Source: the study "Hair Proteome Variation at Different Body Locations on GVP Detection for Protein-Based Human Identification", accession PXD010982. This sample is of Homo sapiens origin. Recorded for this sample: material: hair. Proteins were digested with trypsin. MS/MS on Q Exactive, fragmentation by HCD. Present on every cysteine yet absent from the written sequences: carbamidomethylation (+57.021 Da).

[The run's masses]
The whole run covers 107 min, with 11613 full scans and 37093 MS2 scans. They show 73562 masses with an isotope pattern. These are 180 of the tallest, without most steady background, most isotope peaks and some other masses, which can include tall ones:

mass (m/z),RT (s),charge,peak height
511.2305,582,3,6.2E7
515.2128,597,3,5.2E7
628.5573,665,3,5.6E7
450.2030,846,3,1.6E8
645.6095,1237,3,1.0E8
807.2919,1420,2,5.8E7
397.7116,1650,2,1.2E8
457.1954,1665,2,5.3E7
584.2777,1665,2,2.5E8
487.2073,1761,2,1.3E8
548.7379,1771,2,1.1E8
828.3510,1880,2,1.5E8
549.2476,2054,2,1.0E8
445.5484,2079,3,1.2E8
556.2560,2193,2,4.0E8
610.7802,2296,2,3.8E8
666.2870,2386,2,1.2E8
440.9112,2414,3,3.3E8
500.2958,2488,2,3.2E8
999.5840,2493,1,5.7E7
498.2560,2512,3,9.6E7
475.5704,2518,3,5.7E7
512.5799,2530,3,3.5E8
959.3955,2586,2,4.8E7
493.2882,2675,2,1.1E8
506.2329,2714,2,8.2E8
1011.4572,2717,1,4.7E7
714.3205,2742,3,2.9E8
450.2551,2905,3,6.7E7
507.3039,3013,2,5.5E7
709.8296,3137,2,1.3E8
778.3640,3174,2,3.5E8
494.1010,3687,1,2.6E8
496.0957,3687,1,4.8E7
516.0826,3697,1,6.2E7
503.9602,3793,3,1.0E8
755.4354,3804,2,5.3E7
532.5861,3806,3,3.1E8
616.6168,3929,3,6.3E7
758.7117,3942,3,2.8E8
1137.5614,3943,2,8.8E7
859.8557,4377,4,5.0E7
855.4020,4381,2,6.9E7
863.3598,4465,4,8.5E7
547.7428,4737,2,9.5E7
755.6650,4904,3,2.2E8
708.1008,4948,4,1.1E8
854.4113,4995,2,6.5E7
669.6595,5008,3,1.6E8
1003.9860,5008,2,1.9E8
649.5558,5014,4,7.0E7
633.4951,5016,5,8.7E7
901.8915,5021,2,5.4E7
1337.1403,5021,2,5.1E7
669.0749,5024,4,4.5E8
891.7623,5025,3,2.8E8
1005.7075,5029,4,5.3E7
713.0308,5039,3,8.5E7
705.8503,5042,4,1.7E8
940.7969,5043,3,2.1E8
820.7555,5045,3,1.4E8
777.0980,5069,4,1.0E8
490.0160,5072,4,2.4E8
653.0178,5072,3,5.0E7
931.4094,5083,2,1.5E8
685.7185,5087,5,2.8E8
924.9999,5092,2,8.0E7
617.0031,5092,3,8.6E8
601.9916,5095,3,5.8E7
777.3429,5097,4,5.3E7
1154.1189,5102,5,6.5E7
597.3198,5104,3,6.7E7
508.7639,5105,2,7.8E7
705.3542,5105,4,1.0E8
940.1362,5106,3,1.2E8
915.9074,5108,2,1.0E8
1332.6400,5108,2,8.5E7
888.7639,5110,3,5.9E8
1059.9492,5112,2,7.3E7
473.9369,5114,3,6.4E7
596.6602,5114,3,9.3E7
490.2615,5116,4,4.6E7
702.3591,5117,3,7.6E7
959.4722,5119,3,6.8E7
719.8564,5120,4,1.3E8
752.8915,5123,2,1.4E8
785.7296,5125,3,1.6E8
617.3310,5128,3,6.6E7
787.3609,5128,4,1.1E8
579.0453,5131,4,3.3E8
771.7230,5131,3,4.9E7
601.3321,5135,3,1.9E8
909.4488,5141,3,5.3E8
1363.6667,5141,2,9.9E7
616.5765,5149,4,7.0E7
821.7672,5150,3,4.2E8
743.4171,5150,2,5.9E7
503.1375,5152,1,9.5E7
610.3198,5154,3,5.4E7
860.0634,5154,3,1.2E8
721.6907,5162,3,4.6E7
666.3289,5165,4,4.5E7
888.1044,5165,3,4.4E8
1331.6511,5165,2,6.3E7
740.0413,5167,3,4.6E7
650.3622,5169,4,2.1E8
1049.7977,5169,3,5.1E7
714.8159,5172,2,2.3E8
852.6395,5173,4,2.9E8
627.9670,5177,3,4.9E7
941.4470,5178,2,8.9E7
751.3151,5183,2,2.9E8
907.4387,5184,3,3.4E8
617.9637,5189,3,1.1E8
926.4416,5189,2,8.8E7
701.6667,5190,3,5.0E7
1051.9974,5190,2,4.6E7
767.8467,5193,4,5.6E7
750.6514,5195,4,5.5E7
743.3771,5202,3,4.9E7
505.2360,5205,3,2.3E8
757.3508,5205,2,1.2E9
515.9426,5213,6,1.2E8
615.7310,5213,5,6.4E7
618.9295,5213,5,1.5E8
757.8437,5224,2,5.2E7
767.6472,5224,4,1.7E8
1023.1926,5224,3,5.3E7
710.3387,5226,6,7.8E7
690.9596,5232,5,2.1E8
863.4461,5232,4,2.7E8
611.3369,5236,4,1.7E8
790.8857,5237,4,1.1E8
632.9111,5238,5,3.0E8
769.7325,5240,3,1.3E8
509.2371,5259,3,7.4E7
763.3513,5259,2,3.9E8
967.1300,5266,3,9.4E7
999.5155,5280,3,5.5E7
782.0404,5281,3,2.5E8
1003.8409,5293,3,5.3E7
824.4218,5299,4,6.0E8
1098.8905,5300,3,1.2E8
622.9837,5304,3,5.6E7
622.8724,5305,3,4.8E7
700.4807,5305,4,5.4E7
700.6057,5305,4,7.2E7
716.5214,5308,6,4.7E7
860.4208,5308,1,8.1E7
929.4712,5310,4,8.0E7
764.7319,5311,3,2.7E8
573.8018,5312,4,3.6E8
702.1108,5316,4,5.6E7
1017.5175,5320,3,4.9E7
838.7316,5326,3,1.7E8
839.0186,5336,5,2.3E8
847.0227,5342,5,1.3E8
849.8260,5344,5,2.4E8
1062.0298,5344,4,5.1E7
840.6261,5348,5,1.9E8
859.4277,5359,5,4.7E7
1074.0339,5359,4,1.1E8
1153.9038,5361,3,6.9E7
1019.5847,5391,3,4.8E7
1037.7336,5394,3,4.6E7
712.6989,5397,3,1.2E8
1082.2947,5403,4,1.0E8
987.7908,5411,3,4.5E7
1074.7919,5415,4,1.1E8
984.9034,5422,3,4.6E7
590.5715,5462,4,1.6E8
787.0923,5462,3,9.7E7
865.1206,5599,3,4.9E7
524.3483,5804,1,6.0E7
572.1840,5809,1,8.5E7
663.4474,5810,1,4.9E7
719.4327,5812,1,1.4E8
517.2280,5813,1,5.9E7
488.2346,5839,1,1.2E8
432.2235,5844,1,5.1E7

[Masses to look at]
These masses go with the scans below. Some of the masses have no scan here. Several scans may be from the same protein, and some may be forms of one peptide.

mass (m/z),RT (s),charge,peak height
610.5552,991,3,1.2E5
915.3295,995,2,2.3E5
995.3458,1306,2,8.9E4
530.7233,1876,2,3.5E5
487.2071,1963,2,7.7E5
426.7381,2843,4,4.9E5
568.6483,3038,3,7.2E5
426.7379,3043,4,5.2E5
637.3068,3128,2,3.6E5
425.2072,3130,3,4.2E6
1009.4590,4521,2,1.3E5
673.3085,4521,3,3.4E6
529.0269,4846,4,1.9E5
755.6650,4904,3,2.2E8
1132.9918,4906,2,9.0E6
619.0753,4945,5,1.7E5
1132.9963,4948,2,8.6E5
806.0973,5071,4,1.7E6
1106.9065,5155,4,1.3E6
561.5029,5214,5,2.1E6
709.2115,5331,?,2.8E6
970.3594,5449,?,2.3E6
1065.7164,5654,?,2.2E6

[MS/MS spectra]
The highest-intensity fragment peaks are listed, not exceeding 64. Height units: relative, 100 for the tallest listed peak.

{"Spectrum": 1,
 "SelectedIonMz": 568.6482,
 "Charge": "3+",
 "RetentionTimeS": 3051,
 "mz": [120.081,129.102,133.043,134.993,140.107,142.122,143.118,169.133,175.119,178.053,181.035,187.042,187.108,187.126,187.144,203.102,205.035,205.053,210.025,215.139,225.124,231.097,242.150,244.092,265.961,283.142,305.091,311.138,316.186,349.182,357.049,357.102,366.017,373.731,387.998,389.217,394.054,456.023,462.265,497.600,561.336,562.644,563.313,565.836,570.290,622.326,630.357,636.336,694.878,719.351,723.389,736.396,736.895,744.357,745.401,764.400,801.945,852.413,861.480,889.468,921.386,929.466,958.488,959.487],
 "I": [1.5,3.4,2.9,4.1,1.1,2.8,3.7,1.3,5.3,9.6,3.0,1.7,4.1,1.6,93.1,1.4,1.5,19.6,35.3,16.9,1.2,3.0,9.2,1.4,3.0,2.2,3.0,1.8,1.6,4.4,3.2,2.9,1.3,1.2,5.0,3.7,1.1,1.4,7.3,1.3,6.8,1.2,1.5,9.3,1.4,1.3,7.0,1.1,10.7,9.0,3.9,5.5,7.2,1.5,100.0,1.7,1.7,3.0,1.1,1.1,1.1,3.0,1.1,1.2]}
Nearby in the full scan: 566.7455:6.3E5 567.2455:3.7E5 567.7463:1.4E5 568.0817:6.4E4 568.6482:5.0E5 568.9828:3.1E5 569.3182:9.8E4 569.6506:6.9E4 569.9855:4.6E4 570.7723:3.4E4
ID: TITEEIRDGKVISSR (confidence 0.99)
From: Keratin, type I cuticular Ha6 (KRT36, O76013) (or a close relative)
Fragment ions:
* 175.119 = y1
* 187.144 = a2
* 203.102 = int(TE-CO)
* 215.139 = b2
* 231.097 = int(TE)
* 316.186 = b3
* 349.182 = y3
* 373.731 = y7++
* 462.265 = y4
* 561.336 = y5
* 562.644 = parent-H2O+++
* 565.836 = y10++
* 630.357 = y11++
* 694.878 = y12++
* 736.396 = y13-H2O++
* 736.895 = y13-NH3++
* 745.401 = y13++
* 801.945 = y14++
* 861.480 = y8
* 958.488 = b8
* 959.487 = b8 isotope

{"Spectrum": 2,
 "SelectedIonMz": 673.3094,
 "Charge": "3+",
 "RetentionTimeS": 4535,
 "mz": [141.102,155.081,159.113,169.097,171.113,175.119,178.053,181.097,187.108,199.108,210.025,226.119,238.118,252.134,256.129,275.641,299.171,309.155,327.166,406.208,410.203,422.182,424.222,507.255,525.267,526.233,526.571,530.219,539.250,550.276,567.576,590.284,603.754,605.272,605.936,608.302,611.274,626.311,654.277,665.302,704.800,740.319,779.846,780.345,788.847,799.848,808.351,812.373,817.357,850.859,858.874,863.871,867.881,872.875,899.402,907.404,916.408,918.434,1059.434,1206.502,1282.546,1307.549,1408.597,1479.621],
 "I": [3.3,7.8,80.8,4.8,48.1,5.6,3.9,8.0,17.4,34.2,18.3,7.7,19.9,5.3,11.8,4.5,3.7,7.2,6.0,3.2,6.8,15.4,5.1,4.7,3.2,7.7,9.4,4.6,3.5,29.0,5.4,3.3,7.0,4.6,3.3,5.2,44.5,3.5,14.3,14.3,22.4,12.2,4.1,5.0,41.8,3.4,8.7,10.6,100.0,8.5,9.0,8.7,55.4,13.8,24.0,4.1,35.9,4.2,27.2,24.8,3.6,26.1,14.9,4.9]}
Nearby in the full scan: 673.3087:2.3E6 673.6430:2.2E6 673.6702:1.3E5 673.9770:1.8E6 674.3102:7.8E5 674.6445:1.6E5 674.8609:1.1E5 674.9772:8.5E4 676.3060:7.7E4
ID: SVPTGPATTFCSFDKSCR (confidence 0.99)
From: Keratin-associated protein 3-1 (KRTAP3-1, Q9BYR8) (or a close relative)
Fragment ions:
* 155.081 = int(GP)
* 159.113 = a2
* 169.097 = b2-H2O
* 171.113 = int(PT-CO)
* 175.119 = y1
* 181.097 = int(PT-H2O)
* 187.108 = b2
* 199.108 = int(PT)
* 226.119 = int(GPA)
* 238.118 = int(PTG-H2O)
* 256.129 = int(PTG)
* 275.641 = y4++
* 327.166 = int(TGPA)
* 422.182 = y3
* 424.222 = b5-H2O
* 525.267 = int(PTGPAT)
* 530.219 = y8++
* 550.276 = y4
* 603.754 = y9++
* 611.274 = y16+++
* 654.277 = y10++
* 665.302 = y5
* 704.800 = y11++
* 740.319 = y12++
* 779.846 = y13-H2O++
* 780.345 = y13-H2O++ isotope
* 788.847 = y13++
* 808.351 = y14-H2O++
* 812.373 = y6
* 817.357 = y14++
* 858.874 = y15-H2O++
* 867.881 = y15++
* 899.402 = y7
* 907.404 = y16-H2O++
* 916.408 = y16++
* 1059.434 = y8
* 1206.502 = y9
* 1307.549 = y10
* 1408.597 = y11
* 1479.621 = y12

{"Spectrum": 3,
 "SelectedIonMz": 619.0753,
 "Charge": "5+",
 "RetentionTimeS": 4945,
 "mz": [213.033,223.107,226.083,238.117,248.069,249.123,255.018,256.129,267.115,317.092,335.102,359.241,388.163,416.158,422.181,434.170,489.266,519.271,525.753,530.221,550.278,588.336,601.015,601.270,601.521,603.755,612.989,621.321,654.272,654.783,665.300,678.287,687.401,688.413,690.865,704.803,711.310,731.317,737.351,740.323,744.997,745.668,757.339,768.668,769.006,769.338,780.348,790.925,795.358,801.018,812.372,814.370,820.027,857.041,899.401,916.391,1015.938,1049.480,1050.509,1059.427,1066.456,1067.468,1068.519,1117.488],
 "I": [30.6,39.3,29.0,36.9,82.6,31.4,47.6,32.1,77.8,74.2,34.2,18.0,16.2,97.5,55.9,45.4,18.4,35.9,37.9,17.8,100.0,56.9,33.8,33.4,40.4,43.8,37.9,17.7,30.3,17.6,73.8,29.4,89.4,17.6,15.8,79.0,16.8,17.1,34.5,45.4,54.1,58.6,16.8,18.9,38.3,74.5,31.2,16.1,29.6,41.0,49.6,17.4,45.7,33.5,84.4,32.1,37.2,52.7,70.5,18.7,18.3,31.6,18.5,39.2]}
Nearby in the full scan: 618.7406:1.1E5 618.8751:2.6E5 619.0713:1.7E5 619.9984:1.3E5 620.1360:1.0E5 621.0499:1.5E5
ID: YCCALRSCSVPTGPATTFCSFDKSCR via the M+3 peak (confidence 0.90)
From: Keratin-associated protein 3-1 (KRTAP3-1, Q9BYR8) (or a close relative)
Fragment ions:
* 238.117 = int(PTG-H2O)
* 256.129 = int(PTG)
* 317.092 = int(SCS-H2O)
* 335.102 = int(SCS)
* 422.181 = y3
* 434.170 = int(SCSV)
* 530.221 = y8++
* 550.278 = y4
* 603.755 = y9++
* 654.272 = y10++
* 665.300 = y5
* 678.287 = int(PATTFC)
* 704.803 = y11++
* 731.317 = y12-H2O++
* 740.323 = y12++
* 812.372 = y6
* 899.401 = y7
* 1059.427 = y8

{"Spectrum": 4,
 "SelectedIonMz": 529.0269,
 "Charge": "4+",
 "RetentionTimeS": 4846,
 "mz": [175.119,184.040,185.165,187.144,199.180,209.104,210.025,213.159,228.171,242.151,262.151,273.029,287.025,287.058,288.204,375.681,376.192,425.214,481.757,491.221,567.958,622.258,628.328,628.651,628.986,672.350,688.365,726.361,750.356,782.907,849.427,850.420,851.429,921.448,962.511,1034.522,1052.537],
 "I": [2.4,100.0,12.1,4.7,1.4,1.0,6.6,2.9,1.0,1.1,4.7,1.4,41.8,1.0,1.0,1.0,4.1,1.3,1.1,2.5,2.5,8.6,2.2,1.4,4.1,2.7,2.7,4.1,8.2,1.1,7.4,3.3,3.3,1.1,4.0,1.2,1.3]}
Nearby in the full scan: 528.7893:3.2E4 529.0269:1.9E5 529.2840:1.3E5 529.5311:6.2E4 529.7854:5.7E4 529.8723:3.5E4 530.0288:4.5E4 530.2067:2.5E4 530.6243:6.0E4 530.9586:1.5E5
ID: ILNAHISDTSVIVKMDNSR (confidence 0.90)
Fragment ions:
* 175.119 = y1
* 199.180 = a2
* 262.151 = y2
* 375.681 = y6++
* 376.192 = y3
* 425.214 = y7++
* 481.757 = y8++
* 491.221 = y4
* 567.958 = y15+++
* 622.258 = y5
* 726.361 = y13++
* 750.356 = y6
* 782.907 = y14++
* 849.427 = y7
* 851.429 = y15++
* 962.511 = y8
* 1034.522 = b10-H2O
* 1052.537 = b10

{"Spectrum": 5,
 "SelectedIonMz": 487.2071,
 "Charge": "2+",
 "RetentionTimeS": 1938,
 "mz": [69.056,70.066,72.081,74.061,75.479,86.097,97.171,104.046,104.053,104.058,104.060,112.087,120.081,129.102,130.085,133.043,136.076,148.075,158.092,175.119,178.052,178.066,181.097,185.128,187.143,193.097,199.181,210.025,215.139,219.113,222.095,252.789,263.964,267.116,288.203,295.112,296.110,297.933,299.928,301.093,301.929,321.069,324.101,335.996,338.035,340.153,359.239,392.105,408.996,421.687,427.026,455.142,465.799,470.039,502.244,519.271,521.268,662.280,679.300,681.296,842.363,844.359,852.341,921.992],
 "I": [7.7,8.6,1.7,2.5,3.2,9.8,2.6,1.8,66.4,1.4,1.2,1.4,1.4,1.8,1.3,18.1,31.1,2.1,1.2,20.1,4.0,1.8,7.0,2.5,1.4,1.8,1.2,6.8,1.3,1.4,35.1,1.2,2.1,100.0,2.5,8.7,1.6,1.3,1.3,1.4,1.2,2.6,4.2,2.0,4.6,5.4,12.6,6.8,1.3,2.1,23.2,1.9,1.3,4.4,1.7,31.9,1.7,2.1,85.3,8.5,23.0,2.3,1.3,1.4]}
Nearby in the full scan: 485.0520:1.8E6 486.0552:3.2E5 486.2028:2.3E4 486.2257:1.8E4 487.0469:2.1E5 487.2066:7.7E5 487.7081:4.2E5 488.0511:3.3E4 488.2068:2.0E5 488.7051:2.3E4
ID: MYCCALR (confidence 0.99)
From: Keratin-associated protein 3-1 (KRTAP3-1, Q9BYR8) (or a close relative)
Fragment ions:
* 86.097 = Imm-L/I
* 104.053 = Imm-M
* 112.087 = Imm-R-NH3
* 133.043 = Imm-C(cam)
* 136.076 = Imm-Y
* 158.092 = y1-NH3
* 175.119 = y1
* 185.128 = int(AL)
* 267.116 = a2
* 288.203 = y2
* 295.112 = b2
* 321.069 = int(CC)
* 324.101 = int(YC)
* 340.153 = y5++
* 359.239 = y3
* 392.105 = int(CCA)
* 421.687 = y6++
* 455.142 = b3
* 502.244 = y4-NH3
* 519.271 = y4
* 662.280 = y5-NH3
* 679.300 = y5
* 842.363 = y6

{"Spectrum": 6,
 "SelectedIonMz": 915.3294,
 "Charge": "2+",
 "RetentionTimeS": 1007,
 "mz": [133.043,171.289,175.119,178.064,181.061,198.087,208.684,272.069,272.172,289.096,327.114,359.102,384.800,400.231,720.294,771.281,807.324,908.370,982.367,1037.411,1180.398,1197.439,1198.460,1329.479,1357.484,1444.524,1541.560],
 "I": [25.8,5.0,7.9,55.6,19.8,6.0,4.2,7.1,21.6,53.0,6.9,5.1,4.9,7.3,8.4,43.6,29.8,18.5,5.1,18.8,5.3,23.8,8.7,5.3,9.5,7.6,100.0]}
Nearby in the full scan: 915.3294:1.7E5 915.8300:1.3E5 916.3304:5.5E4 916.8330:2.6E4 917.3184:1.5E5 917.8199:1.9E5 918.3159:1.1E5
ID: CQPSCCETSCCQPR (confidence 0.99)
From: Keratin-associated protein 1-5 (KRTAP1-5, Q9BYS1) (or a close relative)
Fragment ions:
* 133.043 = a1
* 175.119 = y1
* 272.069 = b2-NH3
* 272.172 = y2
* 289.096 = b2
* 400.231 = y3
* 720.294 = y5
* 771.281 = y12++
* 807.324 = y6
* 908.370 = y7
* 1037.411 = y8
* 1197.439 = y9
* 1357.484 = y10
* 1444.524 = y11
* 1541.560 = y12

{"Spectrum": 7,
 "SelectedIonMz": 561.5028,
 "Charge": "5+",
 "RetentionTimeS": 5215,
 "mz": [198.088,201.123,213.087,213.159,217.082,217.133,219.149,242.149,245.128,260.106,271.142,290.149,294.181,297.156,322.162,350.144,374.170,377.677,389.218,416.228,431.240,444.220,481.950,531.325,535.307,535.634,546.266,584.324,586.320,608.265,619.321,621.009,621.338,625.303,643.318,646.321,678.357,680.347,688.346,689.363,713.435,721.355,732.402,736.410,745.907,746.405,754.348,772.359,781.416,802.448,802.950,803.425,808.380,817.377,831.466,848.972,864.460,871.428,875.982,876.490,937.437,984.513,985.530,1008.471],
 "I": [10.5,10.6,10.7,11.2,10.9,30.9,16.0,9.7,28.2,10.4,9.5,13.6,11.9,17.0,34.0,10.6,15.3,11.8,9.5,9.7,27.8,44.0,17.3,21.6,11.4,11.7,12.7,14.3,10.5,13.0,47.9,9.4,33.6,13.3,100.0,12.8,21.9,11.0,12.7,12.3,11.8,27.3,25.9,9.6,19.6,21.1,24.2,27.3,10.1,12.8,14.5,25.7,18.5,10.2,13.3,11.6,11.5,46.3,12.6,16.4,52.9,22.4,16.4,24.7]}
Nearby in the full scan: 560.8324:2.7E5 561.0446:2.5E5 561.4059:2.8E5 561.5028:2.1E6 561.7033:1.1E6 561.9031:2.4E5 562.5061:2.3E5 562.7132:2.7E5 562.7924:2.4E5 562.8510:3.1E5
ID: QSVFPFESGKPFKIQVLVEPDHFK (confidence 0.90)
From: Galectin-3 (LGALS3, P17931)
Fragment ions:
* 198.088 = b2-H2O
* 294.181 = y2
* 297.156 = b3-H2O
* 322.162 = y5++
* 350.144 = int(PDH)
* 374.170 = int(PFE)
* 377.677 = y6-H2O++
* 431.240 = y3
* 444.220 = b4-H2O
* 546.266 = y4
* 625.303 = y5-H2O
* 643.318 = y5
* 646.321 = int(PFESGK)
* 688.346 = b6-H2O
* 713.435 = int(PFKIQV)
* 754.348 = y6-H2O
* 772.359 = y6
* 781.416 = y20+++
* 848.972 = y14++
* 871.428 = y7
* 984.513 = y8

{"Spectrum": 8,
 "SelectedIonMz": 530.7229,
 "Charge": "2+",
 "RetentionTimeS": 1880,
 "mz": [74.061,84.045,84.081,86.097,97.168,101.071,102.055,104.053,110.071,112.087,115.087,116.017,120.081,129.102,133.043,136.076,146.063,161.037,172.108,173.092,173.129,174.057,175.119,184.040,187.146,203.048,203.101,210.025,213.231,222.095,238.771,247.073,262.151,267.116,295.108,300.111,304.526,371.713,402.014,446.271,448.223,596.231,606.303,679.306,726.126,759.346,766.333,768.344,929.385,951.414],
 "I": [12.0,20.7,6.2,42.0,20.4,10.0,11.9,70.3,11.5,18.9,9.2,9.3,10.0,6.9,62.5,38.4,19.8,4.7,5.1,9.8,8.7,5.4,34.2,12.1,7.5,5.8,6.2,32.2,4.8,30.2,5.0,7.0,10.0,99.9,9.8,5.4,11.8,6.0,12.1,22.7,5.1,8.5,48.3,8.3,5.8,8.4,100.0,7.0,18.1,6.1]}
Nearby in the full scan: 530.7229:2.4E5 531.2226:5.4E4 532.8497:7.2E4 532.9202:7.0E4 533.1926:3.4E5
Against scan 5, the neutral mass is about 87.03 Da heavier. Recurring here: that scan's b2. Shifted by that mass: that scan's y1 to 262.151 (y2 here), y3 to 446.271 (y4 here), y4 to 606.303 (y5 here), y5 to 766.333 (y6 here).
ID: MYCCALRS (confidence 0.99)
From: Keratin-associated protein 3-1 (KRTAP3-1, Q9BYR8) (or a close relative)
Fragment ions:
* 86.097 = Imm-L/I
* 104.053 = Imm-M
* 112.087 = Imm-R-NH3
* 133.043 = Imm-C(cam)
* 136.076 = Imm-Y
* 262.151 = y2
* 267.116 = a2
* 295.108 = b2
* 446.271 = y4
* 606.303 = y5
* 766.333 = y6

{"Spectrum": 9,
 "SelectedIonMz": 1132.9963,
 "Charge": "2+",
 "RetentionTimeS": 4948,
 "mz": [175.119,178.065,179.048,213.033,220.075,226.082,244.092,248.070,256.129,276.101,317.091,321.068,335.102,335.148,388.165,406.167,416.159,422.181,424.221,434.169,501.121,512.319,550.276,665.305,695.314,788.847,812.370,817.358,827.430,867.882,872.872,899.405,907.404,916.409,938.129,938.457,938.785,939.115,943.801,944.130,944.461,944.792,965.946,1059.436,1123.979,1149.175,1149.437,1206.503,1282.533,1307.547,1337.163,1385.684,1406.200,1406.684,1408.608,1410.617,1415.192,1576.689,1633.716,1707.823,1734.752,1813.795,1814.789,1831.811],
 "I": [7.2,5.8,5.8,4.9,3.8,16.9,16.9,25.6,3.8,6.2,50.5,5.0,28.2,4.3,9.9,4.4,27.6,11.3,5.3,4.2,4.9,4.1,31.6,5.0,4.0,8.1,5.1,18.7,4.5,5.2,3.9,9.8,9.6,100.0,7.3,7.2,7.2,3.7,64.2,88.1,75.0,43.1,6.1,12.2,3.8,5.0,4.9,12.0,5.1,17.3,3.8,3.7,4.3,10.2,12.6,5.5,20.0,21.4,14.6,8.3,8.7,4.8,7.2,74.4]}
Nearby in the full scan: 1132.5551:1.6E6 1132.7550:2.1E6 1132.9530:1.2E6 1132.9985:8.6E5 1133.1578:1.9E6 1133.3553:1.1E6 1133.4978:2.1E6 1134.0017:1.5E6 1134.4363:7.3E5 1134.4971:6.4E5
Against scan 2, this peptide measures about 247.07 Da heavier. The peaks in common include scan 2's y8, y9, y10, y11, y13++, y14++, y15++ and y16++. Shifted by that mass: scan 2's b2 to 434.169 (b4 here).
ID: SCSVPTGPATTFCSFDKSCR (confidence 0.99)
From: Keratin-associated protein 3-1 (KRTAP3-1, Q9BYR8) (or a close relative)
Fragment ions:
* 175.119 = y1
* 220.075 = a2
* 248.070 = b2
* 256.129 = int(PTG)
* 317.091 = b3-H2O
* 335.102 = b3
* 335.148 = y2
* 416.159 = b4-H2O
* 422.181 = y3
* 424.221 = int(PTGPA)
* 434.169 = b4
* 550.276 = y4
* 665.305 = y5
* 788.847 = y13++
* 812.370 = y6
* 817.358 = y14++
* 867.882 = y15++
* 899.405 = y7
* 907.404 = y16-H2O++
* 916.409 = y16++
* 965.946 = y17++
* 1059.436 = y8
* 1123.979 = parent-H2O++
* 1206.503 = y9
* 1307.547 = y10
* 1408.608 = y11
* 1576.689 = y13
* 1633.716 = y14
* 1734.752 = y15
* 1813.795 = y16-H2O
* 1814.789 = y16-NH3
* 1831.811 = y16

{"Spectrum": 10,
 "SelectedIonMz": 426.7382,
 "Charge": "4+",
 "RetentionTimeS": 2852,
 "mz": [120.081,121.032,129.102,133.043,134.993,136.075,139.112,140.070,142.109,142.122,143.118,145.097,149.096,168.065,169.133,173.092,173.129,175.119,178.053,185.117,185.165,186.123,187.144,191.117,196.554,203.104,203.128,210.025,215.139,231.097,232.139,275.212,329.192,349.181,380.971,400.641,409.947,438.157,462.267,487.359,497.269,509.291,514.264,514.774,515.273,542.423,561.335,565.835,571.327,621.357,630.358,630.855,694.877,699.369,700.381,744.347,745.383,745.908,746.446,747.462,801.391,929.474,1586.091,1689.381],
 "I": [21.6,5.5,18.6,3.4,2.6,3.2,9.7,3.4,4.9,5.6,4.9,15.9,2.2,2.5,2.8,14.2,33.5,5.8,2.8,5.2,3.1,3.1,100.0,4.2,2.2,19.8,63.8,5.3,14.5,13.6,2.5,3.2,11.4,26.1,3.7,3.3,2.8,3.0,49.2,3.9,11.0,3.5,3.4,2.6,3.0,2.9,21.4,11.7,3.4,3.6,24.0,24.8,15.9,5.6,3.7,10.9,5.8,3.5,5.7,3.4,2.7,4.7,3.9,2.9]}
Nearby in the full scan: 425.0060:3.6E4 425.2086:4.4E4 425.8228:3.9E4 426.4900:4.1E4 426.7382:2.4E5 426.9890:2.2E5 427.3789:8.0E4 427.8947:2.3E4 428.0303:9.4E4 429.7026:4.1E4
Same neutral mass as scan 1, in a different charge state, but 3 min earlier. Recurring here: scan 1's b2, y1, y3, y4, y5, y10++, y11++ and y12++.
ID: TITEEIRDGKVISSR (confidence 0.99)
From: Keratin, type I cuticular Ha6 (KRT36, O76013) (or a close relative)
Fragment ions:
* 175.119 = y1
* 186.123 = int(GK)
* 187.144 = a2
* 203.104 = int(TE-CO)
* 215.139 = b2
* 231.097 = int(TE)
* 349.181 = y3
* 462.267 = y4
* 497.269 = y13+++
* 509.291 = y9++
* 514.264 = int(EIRD)
* 561.335 = y5
* 565.835 = y10++
* 621.357 = y11-H2O++
* 630.358 = y11++
* 630.855 = y11++ isotope
* 694.877 = y12++
* 746.446 = y7

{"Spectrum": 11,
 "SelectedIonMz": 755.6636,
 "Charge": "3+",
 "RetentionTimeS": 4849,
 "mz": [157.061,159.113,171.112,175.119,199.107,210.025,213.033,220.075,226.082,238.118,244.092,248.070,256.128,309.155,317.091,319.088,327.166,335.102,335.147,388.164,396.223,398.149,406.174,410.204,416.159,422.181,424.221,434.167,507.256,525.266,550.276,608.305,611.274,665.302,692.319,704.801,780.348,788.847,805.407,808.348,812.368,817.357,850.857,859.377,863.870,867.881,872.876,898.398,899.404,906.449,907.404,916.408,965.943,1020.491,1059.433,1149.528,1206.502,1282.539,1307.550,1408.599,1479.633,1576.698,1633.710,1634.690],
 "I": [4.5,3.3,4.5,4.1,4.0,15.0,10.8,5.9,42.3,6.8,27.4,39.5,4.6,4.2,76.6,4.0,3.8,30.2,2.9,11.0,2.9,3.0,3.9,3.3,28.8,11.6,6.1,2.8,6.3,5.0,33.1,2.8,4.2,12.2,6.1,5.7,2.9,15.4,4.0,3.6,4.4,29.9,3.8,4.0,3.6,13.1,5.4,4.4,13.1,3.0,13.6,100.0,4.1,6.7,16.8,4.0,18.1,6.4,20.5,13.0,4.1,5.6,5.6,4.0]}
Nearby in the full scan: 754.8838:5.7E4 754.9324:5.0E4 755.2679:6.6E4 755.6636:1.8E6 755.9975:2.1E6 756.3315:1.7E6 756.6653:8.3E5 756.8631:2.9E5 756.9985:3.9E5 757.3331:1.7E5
The same neutral mass as scan 9, at another charge, but 2 min earlier. Shared peaks include scan 9's y11, y13, y13++, y14, y14++, y15++, y16++ and y17++.
ID: SCSVPTGPATTFCSFDKSCR (confidence 0.99)
From: Keratin-associated protein 3-1 (KRTAP3-1, Q9BYR8) (or a close relative)
Fragment ions:
* 171.112 = int(PT-CO)
* 175.119 = y1
* 199.107 = int(PT)
* 220.075 = a2
* 238.118 = int(PTG-H2O)
* 248.070 = b2
* 256.128 = int(PTG)
* 317.091 = b3-H2O
* 327.166 = int(TGPA)
* 335.102 = b3
* 335.147 = y2
* 406.174 = a4
* 416.159 = b4-H2O
* 422.181 = y3
* 424.221 = int(PTGPA)
* 434.167 = b4
* 525.266 = int(PTGPAT)
* 550.276 = y4
* 665.302 = y5
* 704.801 = y11++
* 788.847 = y13++
* 808.348 = y14-H2O++
* 812.368 = y6
* 817.357 = y14++
* 867.881 = y15++
* 899.404 = y7
* 907.404 = y16-H2O++
* 916.408 = y16++
* 965.943 = y17++
* 1059.433 = y8
* 1206.502 = y9
* 1307.550 = y10
* 1408.599 = y11
* 1479.633 = y12
* 1576.698 = y13
* 1633.710 = y14

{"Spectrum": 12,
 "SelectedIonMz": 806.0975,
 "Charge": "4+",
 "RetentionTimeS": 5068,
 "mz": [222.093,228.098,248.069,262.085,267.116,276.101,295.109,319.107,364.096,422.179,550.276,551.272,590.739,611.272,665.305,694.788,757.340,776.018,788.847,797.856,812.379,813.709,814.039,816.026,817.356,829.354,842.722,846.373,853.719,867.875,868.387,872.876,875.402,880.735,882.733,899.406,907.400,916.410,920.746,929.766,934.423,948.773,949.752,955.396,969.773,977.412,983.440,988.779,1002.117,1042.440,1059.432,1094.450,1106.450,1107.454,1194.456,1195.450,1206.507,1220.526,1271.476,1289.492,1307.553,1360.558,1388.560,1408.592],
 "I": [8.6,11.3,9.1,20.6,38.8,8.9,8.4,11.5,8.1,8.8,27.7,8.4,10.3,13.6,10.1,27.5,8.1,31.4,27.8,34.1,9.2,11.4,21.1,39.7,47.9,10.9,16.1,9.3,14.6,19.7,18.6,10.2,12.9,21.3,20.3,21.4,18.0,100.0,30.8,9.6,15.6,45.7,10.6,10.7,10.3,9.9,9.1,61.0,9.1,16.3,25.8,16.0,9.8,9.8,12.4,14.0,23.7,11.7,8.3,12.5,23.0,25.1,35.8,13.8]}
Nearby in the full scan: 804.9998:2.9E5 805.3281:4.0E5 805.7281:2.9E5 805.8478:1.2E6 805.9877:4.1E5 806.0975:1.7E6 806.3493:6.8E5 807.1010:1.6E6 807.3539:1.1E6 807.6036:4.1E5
ID: MYCCALRSCSVPTGPATTFCSFDKSCR via the M+2 peak (confidence 0.99)
From: Keratin-associated protein 3-1 (KRTAP3-1, Q9BYR8) (or a close relative)
Fragment ions:
* 248.069 = int(SC)
* 267.116 = a2
* 295.109 = b2
* 422.179 = y3
* 550.276 = y4
* 611.272 = y16+++
* 665.305 = y5
* 694.788 = b11++
* 788.847 = y13++
* 812.379 = y6
* 817.356 = y14++
* 867.875 = y15++
* 899.406 = y7
* 907.400 = y16-H2O++
* 916.410 = y16++
* 955.396 = b7
* 1042.440 = b8
* 1059.432 = y8
* 1206.507 = y9
* 1271.476 = b10-H2O
* 1289.492 = b10
* 1307.553 = y10
* 1360.558 = a11
* 1388.560 = b11
* 1408.592 = y11

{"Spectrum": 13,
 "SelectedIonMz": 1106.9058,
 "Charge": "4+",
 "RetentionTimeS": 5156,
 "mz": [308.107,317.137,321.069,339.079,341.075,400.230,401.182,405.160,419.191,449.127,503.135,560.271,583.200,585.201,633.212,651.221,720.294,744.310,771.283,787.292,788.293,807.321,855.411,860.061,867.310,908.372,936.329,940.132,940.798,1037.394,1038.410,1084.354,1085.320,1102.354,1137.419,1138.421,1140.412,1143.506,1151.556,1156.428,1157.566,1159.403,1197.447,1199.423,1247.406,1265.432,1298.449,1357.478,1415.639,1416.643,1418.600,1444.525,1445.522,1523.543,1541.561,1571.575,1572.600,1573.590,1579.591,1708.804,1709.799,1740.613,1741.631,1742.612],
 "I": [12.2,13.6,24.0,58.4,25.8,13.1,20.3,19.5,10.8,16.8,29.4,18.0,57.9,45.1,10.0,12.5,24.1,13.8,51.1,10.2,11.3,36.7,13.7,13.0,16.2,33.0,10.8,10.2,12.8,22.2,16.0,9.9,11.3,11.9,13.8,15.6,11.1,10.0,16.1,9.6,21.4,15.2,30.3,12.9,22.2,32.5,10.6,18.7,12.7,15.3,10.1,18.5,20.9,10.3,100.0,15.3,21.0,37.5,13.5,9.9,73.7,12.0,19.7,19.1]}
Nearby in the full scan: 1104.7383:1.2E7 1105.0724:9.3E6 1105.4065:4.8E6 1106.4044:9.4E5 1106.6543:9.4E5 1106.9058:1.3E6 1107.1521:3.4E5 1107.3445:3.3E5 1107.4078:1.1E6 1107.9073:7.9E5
ID: TCCQTSFCGYPSFSISGTCGSSCCQPSCCETSCCQPR via the M+3 peak (confidence 0.85); TCCQTSFCGYPSFSISGTCGSSCCQ[Deamidated]PSCCETSCCQPR via the M+2 peak (confidence 0.05)
The 1 Da shift has two readings: isotope or deamidation.
From: Keratin-associated protein 1-5 (KRTAP1-5, Q9BYS1) (or a close relative)
Fragment ions, assuming the first:
* 400.230 = y3
* 419.191 = int(PSFS)
* 449.127 = int(CCQ)
* 633.212 = b5-H2O
* 651.221 = b5
* 720.294 = y5
* 771.283 = y12++
* 807.321 = y6
* 867.310 = b7-H2O
* 908.372 = y7
* 1084.354 = b9-H2O
* 1197.447 = y9
* 1265.432 = b10
* 1357.478 = y10
* 1444.525 = y11
* 1445.522 = y11 isotope
* 1523.543 = y12-H2O
* 1541.561 = y12

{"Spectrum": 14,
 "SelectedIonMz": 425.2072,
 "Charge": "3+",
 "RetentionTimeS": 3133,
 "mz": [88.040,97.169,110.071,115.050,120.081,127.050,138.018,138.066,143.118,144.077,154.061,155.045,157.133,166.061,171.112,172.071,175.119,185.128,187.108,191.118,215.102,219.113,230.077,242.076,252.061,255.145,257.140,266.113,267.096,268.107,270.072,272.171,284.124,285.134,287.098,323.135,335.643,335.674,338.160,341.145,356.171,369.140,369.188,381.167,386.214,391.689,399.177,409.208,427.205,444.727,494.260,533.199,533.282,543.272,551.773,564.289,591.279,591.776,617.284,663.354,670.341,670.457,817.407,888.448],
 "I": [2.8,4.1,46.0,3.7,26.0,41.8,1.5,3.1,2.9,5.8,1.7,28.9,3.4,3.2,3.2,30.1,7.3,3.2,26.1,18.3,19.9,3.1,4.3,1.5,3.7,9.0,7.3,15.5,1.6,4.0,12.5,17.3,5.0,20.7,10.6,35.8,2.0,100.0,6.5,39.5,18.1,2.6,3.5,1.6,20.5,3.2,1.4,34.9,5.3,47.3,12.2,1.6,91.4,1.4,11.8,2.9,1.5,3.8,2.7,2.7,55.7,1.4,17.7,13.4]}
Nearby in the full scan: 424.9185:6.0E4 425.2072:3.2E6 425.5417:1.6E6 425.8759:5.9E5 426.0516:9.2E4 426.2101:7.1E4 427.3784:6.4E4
ID: GNDVAFHFNPR (confidence 0.99)
From: Galectin-3 (LGALS3, P17931)
Fragment ions:
* 88.040 = Imm-D
* 110.071 = Imm-H
* 120.081 = Imm-F
* 143.118 = int(VA-CO)
* 144.077 = a2
* 154.061 = b2-H2O
* 155.045 = b2-NH3
* 171.112 = int(VA)
* 172.071 = b2
* 175.119 = y1
* 187.108 = int(DV-CO)
* 191.118 = int(AF-CO)
* 215.102 = int(DV)
* 219.113 = int(AF)
* 230.077 = int(ND)
* 255.145 = y2-NH3
* 257.140 = int(FH-CO)
* 270.072 = b3-NH3
* 272.171 = y2
* 285.134 = int(FH)
* 287.098 = b3
* 335.674 = y5++
* 356.171 = int(AFH)
* 369.140 = b4-NH3
* 369.188 = y3-NH3
* 386.214 = y3
* 399.177 = int(HFN)
* 409.208 = y6++
* 444.727 = y7++
* 494.260 = y8++
* 533.282 = y4
* 551.773 = y9++
* 670.341 = y5
* 817.407 = y6
* 888.448 = y7

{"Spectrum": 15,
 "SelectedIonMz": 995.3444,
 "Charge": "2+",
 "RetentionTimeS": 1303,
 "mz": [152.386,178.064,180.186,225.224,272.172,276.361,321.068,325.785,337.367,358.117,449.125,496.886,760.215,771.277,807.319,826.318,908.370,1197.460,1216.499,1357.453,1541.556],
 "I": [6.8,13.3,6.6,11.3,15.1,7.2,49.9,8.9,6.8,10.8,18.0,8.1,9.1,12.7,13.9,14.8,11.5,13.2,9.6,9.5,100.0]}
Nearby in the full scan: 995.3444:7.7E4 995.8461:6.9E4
Compared with scan 6, the neutral mass is about 160.03 Da heavier. The peaks in common include that scan's y2, y6, y7, y9, y12 and y12++. Shifted by that mass: that scan's b2 to 449.125 (b3 here).
ID: CCQPSCCETSCCQPR (confidence 0.99)
From: Keratin-associated protein 1-5 (KRTAP1-5, Q9BYS1) (or a close relative)
Fragment ions:
* 272.172 = y2
* 321.068 = b2
* 449.125 = b3
* 771.277 = y12++
* 807.319 = y6
* 826.318 = y13-H2O++
* 908.370 = y7
* 1197.460 = y9
* 1357.453 = y10
* 1541.556 = y12

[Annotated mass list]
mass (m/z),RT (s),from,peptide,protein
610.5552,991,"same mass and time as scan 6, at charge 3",CQPSCCETSCCQPR,KRTAP1-5 (or a close relative)
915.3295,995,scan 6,CQPSCCETSCCQPR,KRTAP1-5 (or a close relative)
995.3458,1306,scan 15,CCQPSCCETSCCQPR,KRTAP1-5 (or a close relative)
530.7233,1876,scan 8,MYCCALRS,KRTAP3-1 (or a close relative)
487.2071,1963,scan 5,MYCCALR,KRTAP3-1 (or a close relative)
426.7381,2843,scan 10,TITEEIRDGKVISSR,KRT36 (or a close relative)
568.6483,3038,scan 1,TITEEIRDGKVISSR,KRT36 (or a close relative)
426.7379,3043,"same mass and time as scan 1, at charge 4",TITEEIRDGKVISSR,KRT36 (or a close relative)
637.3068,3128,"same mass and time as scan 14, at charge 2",GNDVAFHFNPR,LGALS3
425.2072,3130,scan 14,GNDVAFHFNPR,LGALS3
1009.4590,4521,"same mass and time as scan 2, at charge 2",SVPTGPATTFCSFDKSCR,KRTAP3-1 (or a close relative)
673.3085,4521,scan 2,SVPTGPATTFCSFDKSCR,KRTAP3-1 (or a close relative)
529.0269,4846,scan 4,ILNAHISDTSVIVKMDNSR,-
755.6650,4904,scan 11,SCSVPTGPATTFCSFDKSCR,KRTAP3-1 (or a close relative)
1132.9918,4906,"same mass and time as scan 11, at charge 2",SCSVPTGPATTFCSFDKSCR,KRTAP3-1 (or a close relative)
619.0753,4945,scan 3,YCCALRSCSVPTGPATTFCSFDKSCR via the M+3 peak,KRTAP3-1 (or a close relative)
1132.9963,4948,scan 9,SCSVPTGPATTFCSFDKSCR,KRTAP3-1 (or a close relative)
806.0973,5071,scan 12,MYCCALRSCSVPTGPATTFCSFDKSCR via the M+2 peak,KRTAP3-1 (or a close relative)
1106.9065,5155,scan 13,TCCQTSFCGYPSFSISGTCGSSCCQPSCCETSCCQPR via the M+3 peak,KRTAP1-5 (or a close relative)
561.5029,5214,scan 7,QSVFPFESGKPFKIQVLVEPDHFK,LGALS3
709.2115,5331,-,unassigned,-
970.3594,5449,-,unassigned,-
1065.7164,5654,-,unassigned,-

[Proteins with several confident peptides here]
- Scans 2, 3, 5, 8, 9, 11 and 12: 6 peptides of Keratin-associated protein 3-1 (KRTAP3-1, Q9BYR8). These scans cover residues 1-27 of its 98 residues.
- Scans 6, 13 and 15: 3 peptides of Keratin-associated protein 1-5 (KRTAP1-5, Q9BYS1). These scans cover residues 2-38 of its 174 residues.
- Scans 7 and 14: 2 peptides of Galectin-3 (LGALS3, P17931). These scans cover residues 152-162 and 187-210 of its 250 residues.